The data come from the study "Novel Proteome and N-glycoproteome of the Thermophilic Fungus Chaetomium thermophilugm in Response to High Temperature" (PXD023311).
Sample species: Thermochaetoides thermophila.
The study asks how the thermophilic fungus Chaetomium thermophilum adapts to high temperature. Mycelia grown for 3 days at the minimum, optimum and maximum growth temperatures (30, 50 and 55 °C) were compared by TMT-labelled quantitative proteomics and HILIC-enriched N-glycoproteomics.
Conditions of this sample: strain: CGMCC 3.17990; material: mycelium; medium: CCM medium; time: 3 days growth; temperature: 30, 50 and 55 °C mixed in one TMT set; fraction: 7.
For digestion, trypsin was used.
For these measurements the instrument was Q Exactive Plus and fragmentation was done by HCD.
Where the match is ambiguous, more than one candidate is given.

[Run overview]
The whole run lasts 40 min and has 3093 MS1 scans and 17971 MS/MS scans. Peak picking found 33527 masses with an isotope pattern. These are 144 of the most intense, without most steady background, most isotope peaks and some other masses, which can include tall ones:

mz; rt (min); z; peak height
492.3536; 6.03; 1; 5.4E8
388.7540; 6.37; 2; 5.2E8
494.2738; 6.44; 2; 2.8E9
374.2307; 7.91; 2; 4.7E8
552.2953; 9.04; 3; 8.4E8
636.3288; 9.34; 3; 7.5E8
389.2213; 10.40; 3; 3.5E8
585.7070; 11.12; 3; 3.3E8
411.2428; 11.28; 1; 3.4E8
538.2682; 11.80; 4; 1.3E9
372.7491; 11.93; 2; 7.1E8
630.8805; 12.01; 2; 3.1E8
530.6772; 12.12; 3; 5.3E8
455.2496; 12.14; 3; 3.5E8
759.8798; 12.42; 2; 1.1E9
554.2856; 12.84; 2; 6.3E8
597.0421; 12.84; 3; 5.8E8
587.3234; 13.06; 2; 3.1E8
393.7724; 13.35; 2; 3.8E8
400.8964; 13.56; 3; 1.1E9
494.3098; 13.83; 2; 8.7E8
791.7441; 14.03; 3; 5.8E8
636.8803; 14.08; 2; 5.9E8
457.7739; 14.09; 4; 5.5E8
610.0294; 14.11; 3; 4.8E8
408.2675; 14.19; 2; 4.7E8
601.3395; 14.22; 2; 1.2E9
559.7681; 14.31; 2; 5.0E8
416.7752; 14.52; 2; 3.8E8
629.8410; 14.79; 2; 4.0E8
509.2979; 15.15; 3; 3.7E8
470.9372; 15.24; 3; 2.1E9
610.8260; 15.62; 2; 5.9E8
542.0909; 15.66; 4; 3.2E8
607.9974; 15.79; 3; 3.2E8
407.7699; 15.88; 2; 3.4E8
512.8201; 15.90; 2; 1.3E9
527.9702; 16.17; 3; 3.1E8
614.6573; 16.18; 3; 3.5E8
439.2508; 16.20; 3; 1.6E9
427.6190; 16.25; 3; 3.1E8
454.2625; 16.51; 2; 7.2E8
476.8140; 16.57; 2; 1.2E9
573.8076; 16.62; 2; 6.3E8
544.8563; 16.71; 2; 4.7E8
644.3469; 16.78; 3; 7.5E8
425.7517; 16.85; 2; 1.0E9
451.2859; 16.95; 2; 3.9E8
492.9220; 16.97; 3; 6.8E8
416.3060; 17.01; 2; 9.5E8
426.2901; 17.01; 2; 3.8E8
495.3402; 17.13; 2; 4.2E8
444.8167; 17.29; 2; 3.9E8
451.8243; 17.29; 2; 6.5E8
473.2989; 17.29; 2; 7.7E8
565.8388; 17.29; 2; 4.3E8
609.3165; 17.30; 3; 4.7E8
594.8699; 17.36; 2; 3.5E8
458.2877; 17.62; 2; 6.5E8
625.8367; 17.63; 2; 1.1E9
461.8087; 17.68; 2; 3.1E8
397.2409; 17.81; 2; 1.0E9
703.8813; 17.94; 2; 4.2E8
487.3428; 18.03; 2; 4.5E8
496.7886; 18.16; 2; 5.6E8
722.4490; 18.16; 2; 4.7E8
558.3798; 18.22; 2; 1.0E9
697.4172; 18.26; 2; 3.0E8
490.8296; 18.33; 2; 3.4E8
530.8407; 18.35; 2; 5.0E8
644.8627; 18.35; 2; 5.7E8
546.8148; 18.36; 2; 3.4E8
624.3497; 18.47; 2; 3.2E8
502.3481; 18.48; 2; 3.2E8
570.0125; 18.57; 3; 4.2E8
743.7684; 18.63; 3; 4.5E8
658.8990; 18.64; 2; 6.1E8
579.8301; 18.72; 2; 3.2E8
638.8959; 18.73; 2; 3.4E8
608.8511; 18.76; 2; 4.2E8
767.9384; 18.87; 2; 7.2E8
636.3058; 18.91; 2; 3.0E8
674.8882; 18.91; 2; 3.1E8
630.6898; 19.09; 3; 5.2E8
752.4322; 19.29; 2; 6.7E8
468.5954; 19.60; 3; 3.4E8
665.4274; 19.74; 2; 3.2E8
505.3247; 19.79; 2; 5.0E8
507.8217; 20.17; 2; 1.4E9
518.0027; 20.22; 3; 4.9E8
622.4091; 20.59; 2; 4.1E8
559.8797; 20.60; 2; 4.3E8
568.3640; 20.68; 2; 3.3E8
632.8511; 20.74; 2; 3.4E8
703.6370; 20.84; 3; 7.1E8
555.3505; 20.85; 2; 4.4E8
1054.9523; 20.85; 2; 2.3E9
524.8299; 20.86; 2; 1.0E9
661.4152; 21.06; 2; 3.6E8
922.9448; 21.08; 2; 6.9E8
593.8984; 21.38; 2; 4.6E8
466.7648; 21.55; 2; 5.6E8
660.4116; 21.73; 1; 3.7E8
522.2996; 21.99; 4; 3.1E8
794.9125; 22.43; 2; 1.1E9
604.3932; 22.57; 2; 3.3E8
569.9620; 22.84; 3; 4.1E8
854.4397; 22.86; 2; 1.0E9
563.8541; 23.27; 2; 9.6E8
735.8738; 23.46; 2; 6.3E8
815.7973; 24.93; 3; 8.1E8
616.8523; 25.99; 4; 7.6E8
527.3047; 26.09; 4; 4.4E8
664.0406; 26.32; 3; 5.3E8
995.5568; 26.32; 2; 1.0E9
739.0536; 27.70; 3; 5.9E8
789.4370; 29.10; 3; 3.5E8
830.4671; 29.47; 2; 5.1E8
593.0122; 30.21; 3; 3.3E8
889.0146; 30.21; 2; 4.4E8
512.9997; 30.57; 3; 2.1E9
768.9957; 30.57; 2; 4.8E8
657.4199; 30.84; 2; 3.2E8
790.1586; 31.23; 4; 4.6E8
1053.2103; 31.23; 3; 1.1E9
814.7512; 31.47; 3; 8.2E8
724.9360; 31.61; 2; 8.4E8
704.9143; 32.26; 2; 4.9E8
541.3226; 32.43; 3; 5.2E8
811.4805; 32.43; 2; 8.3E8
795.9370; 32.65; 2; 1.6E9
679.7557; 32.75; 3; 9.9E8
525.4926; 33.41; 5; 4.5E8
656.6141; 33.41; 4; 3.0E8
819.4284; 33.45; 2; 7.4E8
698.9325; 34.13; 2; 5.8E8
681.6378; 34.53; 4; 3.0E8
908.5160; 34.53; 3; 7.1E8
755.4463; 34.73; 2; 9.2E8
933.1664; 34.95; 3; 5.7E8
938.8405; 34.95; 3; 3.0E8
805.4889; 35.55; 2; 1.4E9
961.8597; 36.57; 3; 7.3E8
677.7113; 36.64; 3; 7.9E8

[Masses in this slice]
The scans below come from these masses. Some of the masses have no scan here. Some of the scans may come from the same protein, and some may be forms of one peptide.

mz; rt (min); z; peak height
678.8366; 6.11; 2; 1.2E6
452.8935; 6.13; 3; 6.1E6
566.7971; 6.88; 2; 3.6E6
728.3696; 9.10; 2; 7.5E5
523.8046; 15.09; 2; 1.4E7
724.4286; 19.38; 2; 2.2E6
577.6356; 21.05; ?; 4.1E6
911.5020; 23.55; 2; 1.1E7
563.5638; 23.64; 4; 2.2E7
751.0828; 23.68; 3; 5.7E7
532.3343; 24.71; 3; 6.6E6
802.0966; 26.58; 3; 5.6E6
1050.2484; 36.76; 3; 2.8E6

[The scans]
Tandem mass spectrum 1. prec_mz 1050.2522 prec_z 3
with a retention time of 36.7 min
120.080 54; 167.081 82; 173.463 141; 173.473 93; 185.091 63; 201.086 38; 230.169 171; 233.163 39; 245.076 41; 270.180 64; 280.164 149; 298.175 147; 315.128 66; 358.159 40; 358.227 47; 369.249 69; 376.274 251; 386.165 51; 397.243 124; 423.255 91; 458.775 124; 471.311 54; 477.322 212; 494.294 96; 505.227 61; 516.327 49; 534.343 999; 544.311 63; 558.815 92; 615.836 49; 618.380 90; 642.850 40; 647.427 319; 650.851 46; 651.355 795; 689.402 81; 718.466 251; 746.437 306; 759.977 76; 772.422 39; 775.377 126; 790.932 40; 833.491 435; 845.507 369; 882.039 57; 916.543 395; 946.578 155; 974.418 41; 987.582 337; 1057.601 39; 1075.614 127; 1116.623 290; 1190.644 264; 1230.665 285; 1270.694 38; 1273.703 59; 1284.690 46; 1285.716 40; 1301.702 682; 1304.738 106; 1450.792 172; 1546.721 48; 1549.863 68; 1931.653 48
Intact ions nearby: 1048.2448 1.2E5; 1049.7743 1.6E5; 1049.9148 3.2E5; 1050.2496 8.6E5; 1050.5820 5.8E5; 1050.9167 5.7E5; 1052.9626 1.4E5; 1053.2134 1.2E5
Sequence: [TMT6plex]-QLFQVAAENAPSIVFIDEIDAIGTK[TMT6plex] with an M+1 precursor
Confidence: 0.99
Fragment matches: imm(F) = 120.080, PS-18 internal = 167.081, PS internal = 185.091, AE internal = 201.086, intact tag = 230.169, DE internal = 245.076, PSI-18 internal = 280.164, PSI internal = 298.175, AEN internal = 315.128, IDE internal = 358.159, b1 = 358.227, y1 = 376.274, AAEN internal = 386.165, PSIV internal = 397.243, b2 = 471.311, y2 = 477.322, FIDE internal = 505.227, y3-18 = 516.327, y3 = 534.343, PSIVF internal = 544.311, b3 = 618.380, y4 = 647.427, y5 = 718.466, b4 = 746.437, y6 = 833.491, b5 = 845.507, b6 = 916.543, y7 = 946.578, b7 = 987.582, y8-18 = 1057.601, y8 = 1075.614, b8 = 1116.623, y9 = 1190.644, b9 = 1230.665, a10 = 1273.703, y10-18 = 1285.716, b10 = 1301.702, y11 = 1450.792, y12 = 1549.863

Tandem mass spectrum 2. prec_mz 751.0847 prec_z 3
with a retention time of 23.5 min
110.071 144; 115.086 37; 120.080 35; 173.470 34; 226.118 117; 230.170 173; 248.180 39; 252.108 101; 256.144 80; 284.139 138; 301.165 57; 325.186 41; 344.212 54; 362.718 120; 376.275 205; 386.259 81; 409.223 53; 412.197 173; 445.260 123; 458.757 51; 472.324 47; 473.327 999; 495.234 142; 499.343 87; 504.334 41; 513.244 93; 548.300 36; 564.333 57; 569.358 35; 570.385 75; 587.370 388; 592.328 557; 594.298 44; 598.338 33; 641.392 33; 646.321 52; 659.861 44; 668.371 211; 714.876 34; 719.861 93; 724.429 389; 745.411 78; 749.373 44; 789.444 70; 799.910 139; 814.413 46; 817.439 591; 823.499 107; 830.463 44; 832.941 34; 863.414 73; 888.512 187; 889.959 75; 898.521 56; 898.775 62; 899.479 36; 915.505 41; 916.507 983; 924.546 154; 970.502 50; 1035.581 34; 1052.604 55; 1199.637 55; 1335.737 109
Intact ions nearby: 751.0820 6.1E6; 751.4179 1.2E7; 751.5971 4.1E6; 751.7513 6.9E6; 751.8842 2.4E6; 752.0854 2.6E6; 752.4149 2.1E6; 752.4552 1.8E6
Sequence: [TMT6plex]-NTFPQVPWQTVHNPK[TMT6plex]
Confidence: 0.99
Fragment matches: imm(H) = 110.071, imm(F) = 120.080, PQ internal = 226.118, intact tag = 230.170, HN internal = 252.108, PW-28 internal = 256.144, PW internal = 284.139, PQV internal = 325.186, b1 = 344.212, y4(2+) = 362.718, y1 = 376.275, PWQ internal = 412.197, b2 = 445.260, y2 = 473.327, PWQT internal = 513.244, a3 = 564.333, y3-18 = 569.358, y3 = 587.370, b3 = 592.328, y9-17(2+) = 659.861, y9(2+) = 668.371, y4 = 724.429, precursor-17(3+) = 745.411, PWQTVH internal = 749.373, a5 = 789.444, b5 = 817.439, y5 = 823.499, y12(2+) = 830.463, b12(2+) = 832.941, a6 = 888.512, b13(2+) = 889.959, b6-17 = 899.479, b6 = 916.507, y6 = 924.546, y7-17 = 1035.581, y7 = 1052.604, b8 = 1199.637, y9 = 1335.737

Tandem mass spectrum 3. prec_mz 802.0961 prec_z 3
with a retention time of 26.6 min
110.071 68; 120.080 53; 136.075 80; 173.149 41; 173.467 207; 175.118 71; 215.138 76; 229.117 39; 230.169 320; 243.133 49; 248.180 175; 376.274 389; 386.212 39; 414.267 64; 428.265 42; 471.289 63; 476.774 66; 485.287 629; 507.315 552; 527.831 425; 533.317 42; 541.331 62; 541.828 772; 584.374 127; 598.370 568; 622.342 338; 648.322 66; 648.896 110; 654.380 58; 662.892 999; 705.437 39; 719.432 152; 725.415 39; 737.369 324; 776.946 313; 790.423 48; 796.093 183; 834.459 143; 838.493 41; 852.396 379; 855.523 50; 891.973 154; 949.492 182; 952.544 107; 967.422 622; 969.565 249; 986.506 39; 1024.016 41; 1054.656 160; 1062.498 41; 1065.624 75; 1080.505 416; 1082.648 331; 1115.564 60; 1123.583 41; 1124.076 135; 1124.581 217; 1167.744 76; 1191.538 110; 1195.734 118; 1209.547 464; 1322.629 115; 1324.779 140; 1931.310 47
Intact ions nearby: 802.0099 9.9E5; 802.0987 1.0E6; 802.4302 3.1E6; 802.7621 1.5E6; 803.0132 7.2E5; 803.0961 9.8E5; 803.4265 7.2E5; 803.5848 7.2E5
Sequence: [TMT6plex]-IRENLNLIELDDDDMK[TMT6plex]
Confidence: 0.99
Fragment matches: IE-28 internal = 215.138, LD internal = 229.117, intact tag = 230.169, IE internal = 243.133, y1 = 376.274, b5(2+) = 428.265, b6-17(2+) = 476.774, b6(2+) = 485.287, y2 = 507.315, b7-17(2+) = 533.317, b7(2+) = 541.828, b8(2+) = 598.370, y3 = 622.342, b9-17(2+) = 654.380, b9(2+) = 662.892, b10(2+) = 719.432, b4-17 = 725.415, y4 = 737.369, b11(2+) = 776.946, precursor-18(3+) = 796.093, b12(2+) = 834.459, b5-17 = 838.493, y5 = 852.396, b5 = 855.523, b13(2+) = 891.973, b14(2+) = 949.492, b6-17 = 952.544, y6 = 967.422, b6 = 969.565, a7 = 1054.656, y7-18 = 1062.498, b7-17 = 1065.624, y7 = 1080.505, b7 = 1082.648, a8 = 1167.744, y8-18 = 1191.538, b8 = 1195.734, y8 = 1209.547, y9 = 1322.629, b9 = 1324.779

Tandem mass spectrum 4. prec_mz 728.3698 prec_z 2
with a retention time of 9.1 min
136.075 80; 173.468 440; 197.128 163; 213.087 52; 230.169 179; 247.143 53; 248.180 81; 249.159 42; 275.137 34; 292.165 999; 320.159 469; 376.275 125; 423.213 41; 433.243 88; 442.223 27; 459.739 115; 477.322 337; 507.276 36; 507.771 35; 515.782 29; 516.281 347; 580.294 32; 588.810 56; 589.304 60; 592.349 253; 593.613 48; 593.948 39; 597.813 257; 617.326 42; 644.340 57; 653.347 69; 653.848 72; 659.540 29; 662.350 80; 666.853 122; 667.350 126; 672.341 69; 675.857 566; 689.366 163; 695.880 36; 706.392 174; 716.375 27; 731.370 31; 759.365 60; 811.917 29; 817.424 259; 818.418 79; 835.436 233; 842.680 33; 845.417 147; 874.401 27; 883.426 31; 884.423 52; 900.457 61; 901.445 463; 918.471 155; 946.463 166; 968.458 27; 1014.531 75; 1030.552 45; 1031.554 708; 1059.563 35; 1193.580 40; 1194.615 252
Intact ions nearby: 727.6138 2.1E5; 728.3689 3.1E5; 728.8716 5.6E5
Sequence: not identified

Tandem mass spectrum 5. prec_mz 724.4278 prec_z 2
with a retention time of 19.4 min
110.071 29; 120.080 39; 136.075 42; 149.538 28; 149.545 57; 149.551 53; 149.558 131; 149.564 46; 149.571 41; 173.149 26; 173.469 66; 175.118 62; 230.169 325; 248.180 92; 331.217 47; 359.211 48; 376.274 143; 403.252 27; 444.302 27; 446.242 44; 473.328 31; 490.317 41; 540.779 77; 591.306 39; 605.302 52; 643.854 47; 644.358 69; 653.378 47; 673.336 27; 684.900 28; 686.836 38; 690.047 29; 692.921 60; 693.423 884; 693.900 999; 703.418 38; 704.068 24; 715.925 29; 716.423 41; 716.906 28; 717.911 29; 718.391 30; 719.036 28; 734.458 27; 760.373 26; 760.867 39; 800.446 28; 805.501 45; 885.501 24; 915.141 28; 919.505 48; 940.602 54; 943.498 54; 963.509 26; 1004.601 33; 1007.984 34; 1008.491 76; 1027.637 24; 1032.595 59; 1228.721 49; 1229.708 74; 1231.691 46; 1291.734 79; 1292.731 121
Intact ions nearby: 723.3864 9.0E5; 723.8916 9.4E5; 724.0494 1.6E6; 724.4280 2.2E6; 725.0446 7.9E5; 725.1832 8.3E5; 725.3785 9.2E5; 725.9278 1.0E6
Sequence: [TMT6plex]-GGEGIAGLTSK[TMT6plex]
Confidence: 0.65
Lower-ranked matches: something else - 0.35
Fragment matches: intact tag = 230.169, y1 = 376.274, y6(2+) = 403.252, precursor-17(2+) = 715.925, precursor-17(2+)+i = 716.423, y5 = 734.458, y6 = 805.501

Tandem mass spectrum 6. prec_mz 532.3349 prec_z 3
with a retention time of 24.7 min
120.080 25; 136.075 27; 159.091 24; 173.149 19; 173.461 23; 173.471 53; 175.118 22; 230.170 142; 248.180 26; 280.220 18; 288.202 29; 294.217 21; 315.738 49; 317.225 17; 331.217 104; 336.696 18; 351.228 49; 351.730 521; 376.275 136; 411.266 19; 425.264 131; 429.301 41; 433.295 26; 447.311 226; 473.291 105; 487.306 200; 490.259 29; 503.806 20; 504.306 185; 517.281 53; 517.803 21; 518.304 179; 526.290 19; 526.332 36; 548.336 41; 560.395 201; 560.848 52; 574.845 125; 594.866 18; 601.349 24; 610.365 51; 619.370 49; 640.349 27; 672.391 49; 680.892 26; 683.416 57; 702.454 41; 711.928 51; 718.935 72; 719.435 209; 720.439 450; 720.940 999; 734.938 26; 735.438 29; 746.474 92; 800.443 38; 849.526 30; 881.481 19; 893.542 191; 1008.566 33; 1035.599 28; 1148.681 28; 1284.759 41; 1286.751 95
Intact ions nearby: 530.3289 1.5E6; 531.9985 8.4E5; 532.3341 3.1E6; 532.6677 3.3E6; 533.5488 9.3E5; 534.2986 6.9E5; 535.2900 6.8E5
Sequence: [TMT6plex]-K[TMT6plex]DFWLAK[TMT6plex]
Confidence: 0.99
Fragment matches: imm(F) = 120.080, imm(W) = 159.091, intact tag = 230.170, b1(2+) = 294.217, b2(2+) = 351.730, y1 = 376.275, b3(2+) = 425.264, y2-18 = 429.301, y2 = 447.311, b4(2+) = 518.304, precursor-18(3+) = 526.332, y3 = 560.395, b5(2+) = 574.845, b6(2+) = 610.365, b2 = 702.454, y4 = 746.474, b3 = 849.526, y5 = 893.542, y6 = 1008.566, b4 = 1035.599, b5 = 1148.681

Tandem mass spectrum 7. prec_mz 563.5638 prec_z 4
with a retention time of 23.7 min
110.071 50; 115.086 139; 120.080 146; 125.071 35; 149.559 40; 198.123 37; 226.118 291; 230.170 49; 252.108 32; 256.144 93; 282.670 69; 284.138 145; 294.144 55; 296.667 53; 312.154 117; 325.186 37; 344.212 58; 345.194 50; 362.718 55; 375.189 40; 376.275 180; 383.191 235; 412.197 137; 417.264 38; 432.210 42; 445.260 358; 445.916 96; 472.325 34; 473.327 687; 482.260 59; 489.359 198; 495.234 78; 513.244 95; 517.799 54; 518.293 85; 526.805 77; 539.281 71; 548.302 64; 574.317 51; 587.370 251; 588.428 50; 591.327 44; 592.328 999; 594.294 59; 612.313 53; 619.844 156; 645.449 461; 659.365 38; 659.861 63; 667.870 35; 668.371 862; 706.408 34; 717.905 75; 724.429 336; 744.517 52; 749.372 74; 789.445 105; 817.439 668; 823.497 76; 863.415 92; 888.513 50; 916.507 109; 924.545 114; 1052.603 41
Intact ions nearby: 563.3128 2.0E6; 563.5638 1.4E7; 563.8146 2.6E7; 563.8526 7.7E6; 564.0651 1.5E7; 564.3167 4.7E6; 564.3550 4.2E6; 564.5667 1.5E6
Same neutral mass as scan 2, at another charge and at about the same time. Recurring here: that scan's y2, y3, y4, y4(2+), y5, y6, y7 and y9(2+).
Sequence: [TMT6plex]-NTFPQVPWQTVHNPK[TMT6plex]
Confidence: 0.99
Fragment matches: imm(H) = 110.071, imm(F) = 120.080, PQ-28 internal = 198.123, PQ internal = 226.118, intact tag = 230.170, HN internal = 252.108, PW-28 internal = 256.144, PW internal = 284.138, PQV internal = 325.186, b1 = 344.212, y4(2+) = 362.718, y1 = 376.275, PWQ internal = 412.197, a2 = 417.264, b2 = 445.260, y9(3+) = 445.916, y2 = 473.327, PWQT internal = 513.244, y7-18(2+) = 517.799, y7-17(2+) = 518.293, y7(2+) = 526.805, b3-18 = 574.317, y3 = 587.370, b3 = 592.328, PWQTV internal = 612.313, y8(2+) = 619.844, y9-18(2+) = 659.365, y9-17(2+) = 659.861, y9(2+) = 668.371, y10(2+) = 717.905, y4 = 724.429, PWQTVH internal = 749.372, a5 = 789.445, b5 = 817.439, y5 = 823.497, a6 = 888.513, b6 = 916.507, y6 = 924.545, y7 = 1052.603

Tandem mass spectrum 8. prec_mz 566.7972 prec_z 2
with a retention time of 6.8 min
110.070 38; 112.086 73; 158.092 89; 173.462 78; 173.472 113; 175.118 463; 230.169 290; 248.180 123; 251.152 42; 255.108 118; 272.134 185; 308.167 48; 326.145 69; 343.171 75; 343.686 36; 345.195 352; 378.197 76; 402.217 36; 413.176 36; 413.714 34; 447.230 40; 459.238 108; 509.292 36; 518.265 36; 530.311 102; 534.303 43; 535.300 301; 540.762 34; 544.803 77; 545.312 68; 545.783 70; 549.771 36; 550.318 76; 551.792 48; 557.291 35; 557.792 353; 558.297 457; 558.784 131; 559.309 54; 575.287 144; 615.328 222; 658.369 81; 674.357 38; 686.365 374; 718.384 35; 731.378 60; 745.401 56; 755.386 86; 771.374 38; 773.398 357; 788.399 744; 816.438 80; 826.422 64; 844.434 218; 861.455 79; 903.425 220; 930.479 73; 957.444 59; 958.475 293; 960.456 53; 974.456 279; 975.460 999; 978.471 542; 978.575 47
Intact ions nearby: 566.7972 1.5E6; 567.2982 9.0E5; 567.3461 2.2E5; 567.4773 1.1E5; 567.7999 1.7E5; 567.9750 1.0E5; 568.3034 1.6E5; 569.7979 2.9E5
Sequence: [TMT6plex]-DGGVGASANR
Confidence: 0.99
Fragment matches: imm(R-17) = 112.086, y1-17 = 158.092, y1 = 175.118, intact tag = 230.169, y2-17 = 272.134, y3-17 = 343.171, b1 = 345.195, b2 = 402.217, y4 = 447.230, b3 = 459.238, y5 = 518.265, precursor-18(2+) = 557.792, precursor-18(2+)+i = 558.297, y6 = 575.287, b5 = 615.328, a6 = 658.369, y7 = 674.357, b6 = 686.365, y8 = 731.378, a7 = 745.401, b7-18 = 755.386, y9-17 = 771.374, b7 = 773.398, y9 = 788.399, a8 = 816.438, b8-18 = 826.422, b8 = 844.434, a9 = 930.479, b9 = 958.475

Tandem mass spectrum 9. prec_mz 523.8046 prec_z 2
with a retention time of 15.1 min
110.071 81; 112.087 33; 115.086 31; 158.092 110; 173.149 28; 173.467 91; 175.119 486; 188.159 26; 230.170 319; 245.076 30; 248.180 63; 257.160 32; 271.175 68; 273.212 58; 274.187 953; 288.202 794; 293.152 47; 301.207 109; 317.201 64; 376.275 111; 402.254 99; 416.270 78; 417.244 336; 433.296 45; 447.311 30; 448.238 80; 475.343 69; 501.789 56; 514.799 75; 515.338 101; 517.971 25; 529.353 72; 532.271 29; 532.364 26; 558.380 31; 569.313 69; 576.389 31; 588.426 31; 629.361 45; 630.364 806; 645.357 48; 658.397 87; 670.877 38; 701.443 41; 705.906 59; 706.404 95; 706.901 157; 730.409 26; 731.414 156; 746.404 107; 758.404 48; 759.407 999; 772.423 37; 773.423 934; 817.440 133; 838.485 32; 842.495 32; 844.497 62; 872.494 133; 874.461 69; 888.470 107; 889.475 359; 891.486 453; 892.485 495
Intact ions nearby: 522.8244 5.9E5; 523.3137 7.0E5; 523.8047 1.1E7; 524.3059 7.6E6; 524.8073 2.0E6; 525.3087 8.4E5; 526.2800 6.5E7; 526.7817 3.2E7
Sequence: [TMT6plex]-ATIDEIR
Confidence: 0.60
Lower-ranked matches: [TMT6plex]-ATIDELR - 0.35
Fragment matches (top candidate): imm(R-17) = 112.087, y1-17 = 158.092, y1 = 175.119, intact tag = 230.170, DE internal = 245.076, y2-17 = 271.175, a1 = 273.212, y2 = 288.202, b1 = 301.207, b2 = 402.254, y3 = 417.244, precursor-18(2+) = 514.799, b3 = 515.338, y4 = 532.271, b4 = 630.364, y5 = 645.357, a5 = 731.414, y6 = 746.404, b5 = 759.407, a6 = 844.497, b6 = 872.494

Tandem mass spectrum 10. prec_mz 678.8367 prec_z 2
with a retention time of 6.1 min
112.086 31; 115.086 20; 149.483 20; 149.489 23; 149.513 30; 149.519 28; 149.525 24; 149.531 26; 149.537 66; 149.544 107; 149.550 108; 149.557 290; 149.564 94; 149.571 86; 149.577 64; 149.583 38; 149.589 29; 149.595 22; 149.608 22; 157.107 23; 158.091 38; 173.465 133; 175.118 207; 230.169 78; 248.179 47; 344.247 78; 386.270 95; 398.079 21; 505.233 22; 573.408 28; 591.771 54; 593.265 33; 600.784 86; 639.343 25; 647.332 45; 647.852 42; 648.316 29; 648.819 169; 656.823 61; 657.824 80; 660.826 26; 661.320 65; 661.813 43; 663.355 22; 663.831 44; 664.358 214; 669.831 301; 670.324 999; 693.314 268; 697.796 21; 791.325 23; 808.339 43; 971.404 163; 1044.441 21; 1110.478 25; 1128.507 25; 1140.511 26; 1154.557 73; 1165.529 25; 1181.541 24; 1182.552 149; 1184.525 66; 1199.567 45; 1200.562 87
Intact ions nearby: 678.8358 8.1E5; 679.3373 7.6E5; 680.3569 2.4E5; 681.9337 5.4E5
Sequence: [TMT6plex]-RYDSTSGGER
Confidence: 0.98
Fragment matches: imm(R-17) = 112.086, y1-18 = 157.107, y1-17 = 158.091, y1 = 175.118, intact tag = 230.169, b1 = 386.270, y5 = 505.233, b3-17 = 647.332, b3 = 664.358, precursor-18(2+) = 669.831, precursor-17(2+) = 670.324, y7 = 693.314, y8 = 808.339, y9 = 971.404, a9 = 1154.557, b9-17 = 1165.529, b9 = 1182.552

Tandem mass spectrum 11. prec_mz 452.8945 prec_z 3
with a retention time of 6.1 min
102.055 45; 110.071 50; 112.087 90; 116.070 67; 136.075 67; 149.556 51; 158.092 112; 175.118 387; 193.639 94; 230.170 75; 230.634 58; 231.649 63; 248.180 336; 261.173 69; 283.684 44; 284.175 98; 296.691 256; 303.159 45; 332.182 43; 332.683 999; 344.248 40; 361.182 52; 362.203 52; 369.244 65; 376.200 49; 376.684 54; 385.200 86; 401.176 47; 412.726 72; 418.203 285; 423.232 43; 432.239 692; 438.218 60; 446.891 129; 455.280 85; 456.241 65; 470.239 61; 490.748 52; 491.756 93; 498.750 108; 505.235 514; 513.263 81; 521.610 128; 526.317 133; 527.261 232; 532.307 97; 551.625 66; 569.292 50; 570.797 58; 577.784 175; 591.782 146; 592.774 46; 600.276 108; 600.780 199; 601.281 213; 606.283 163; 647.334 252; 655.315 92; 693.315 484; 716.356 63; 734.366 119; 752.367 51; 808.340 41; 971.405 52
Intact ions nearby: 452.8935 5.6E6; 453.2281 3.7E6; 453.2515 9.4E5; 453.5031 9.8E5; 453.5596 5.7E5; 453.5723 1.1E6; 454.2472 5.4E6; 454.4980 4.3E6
The same neutral mass as scan 10, at another charge and at about the same time. The peaks in common include that scan's y1, y5, y7, y8 and y9.
Sequence: [TMT6plex]-RYDSTSGGER
Confidence: 0.99
Fragment matches: imm(E) = 102.055, imm(R-17) = 112.087, imm(Y) = 136.075, y1-17 = 158.092, y1 = 175.118, b1(2+) = 193.639, intact tag = 230.170, b3(2+) = 332.683, y3 = 361.182, b4(2+) = 376.200, y4-17 = 401.176, y4 = 418.203, precursor-18(3+) = 446.891, b6(2+) = 470.239, b7(2+) = 498.750, y5 = 505.235, b8(2+) = 527.261, b2-17 = 532.307, b9(2+) = 591.782, y6 = 606.283, b3-17 = 647.334, y7 = 693.315, b4-17 = 734.366, y8 = 808.340, y9 = 971.405

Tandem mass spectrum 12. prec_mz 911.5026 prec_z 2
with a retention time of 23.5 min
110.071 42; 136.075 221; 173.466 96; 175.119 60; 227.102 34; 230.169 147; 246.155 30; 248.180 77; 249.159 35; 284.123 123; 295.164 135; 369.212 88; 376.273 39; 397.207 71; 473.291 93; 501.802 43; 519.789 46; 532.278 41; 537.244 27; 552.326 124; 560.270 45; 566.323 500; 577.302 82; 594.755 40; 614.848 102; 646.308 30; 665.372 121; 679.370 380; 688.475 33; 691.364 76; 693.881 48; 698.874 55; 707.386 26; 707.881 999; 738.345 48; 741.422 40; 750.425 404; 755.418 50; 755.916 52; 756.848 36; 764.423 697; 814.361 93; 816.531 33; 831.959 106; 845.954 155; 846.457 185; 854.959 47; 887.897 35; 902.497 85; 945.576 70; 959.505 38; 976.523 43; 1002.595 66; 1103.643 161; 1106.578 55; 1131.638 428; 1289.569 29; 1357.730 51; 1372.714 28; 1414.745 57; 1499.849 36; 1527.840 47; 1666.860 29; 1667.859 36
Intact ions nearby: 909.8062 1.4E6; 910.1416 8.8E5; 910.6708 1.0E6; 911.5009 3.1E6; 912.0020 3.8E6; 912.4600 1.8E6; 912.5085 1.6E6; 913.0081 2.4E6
Sequence: [TMT6plex]-TK[TMT6plex]QEGEPEGLYL
Confidence: 0.99
Fragment matches: imm(Y) = 136.075, EP internal = 227.102, intact tag = 230.169, GEP internal = 284.123, y2 = 295.164, PEGL internal = 397.207, PEGLY internal = 560.270, b6(2+) = 566.323, b7(2+) = 614.848, b8(2+) = 679.370, b2 = 688.475, y6 = 691.364, b9-18(2+) = 698.874, b9(2+) = 707.881, b10-18(2+) = 755.418, b10-17(2+) = 755.916, b10(2+) = 764.423, b3 = 816.531, b11(2+) = 845.954, b11(2+)+i = 846.457, precursor-18(2+) = 902.497, b4 = 945.576, b5 = 1002.595, a6 = 1103.643, b6 = 1131.638, b8 = 1357.730, b9 = 1414.745, a10 = 1499.849, b10 = 1527.840

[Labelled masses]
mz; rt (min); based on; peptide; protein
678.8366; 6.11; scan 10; [TMT6plex]-RYDSTSGGER; 26S proteasome regulatory subunit 4 homolog (G0SH60)
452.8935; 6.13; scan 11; [TMT6plex]-RYDSTSGGER; 26S proteasome regulatory subunit 4 homolog (G0SH60)
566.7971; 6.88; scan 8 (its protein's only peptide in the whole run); [TMT6plex]-DGGVGASANR; ubiquitinyl hydrolase 1 (G0SEF8) (rests on one peptide)
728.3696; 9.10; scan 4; not assigned; -
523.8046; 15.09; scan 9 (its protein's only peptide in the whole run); [TMT6plex]-ATIDEIR (I or L uncertain); Putative VAMP-associated protein (G0SEG6) (rests on one peptide)
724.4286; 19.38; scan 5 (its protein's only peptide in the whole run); [TMT6plex]-GGEGIAGLTSK[TMT6plex] (uncertain); Zonadhesin (G0SBZ5), if the peptide is right (rests on one peptide)
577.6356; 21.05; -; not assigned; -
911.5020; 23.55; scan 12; [TMT6plex]-TK[TMT6plex]QEGEPEGLYL; 26S proteasome regulatory subunit 4 homolog (G0SH60)
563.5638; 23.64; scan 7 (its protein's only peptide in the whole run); [TMT6plex]-NTFPQVPWQTVHNPK[TMT6plex]; Delta(24(24(1)))-sterol reductase (G0SGN2) (rests on one peptide)
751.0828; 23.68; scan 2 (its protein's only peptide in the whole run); [TMT6plex]-NTFPQVPWQTVHNPK[TMT6plex]; Delta(24(24(1)))-sterol reductase (G0SGN2) (rests on one peptide)
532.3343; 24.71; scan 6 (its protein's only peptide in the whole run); [TMT6plex]-K[TMT6plex]DFWLAK[TMT6plex]; Hydrolase-like protein (G0S0Q4) (rests on one peptide)
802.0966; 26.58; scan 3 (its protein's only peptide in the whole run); [TMT6plex]-IRENLNLIELDDDDMK[TMT6plex]; Reductase-like protein (G0S0W6) (rests on one peptide)
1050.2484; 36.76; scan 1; [TMT6plex]-QLFQVAAENAPSIVFIDEIDAIGTK[TMT6plex] with an M+1 precursor; 26S proteasome regulatory subunit 4 homolog (G0SH60)

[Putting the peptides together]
- Scans 1, 10, 11 and 12: 3 peptides of 26S proteasome regulatory subunit 4 homolog (CTHT_0068820, G0SH60, Chaetomium thermophilum). These scans cover residues 288-322 and 448-459 of its 459 residues.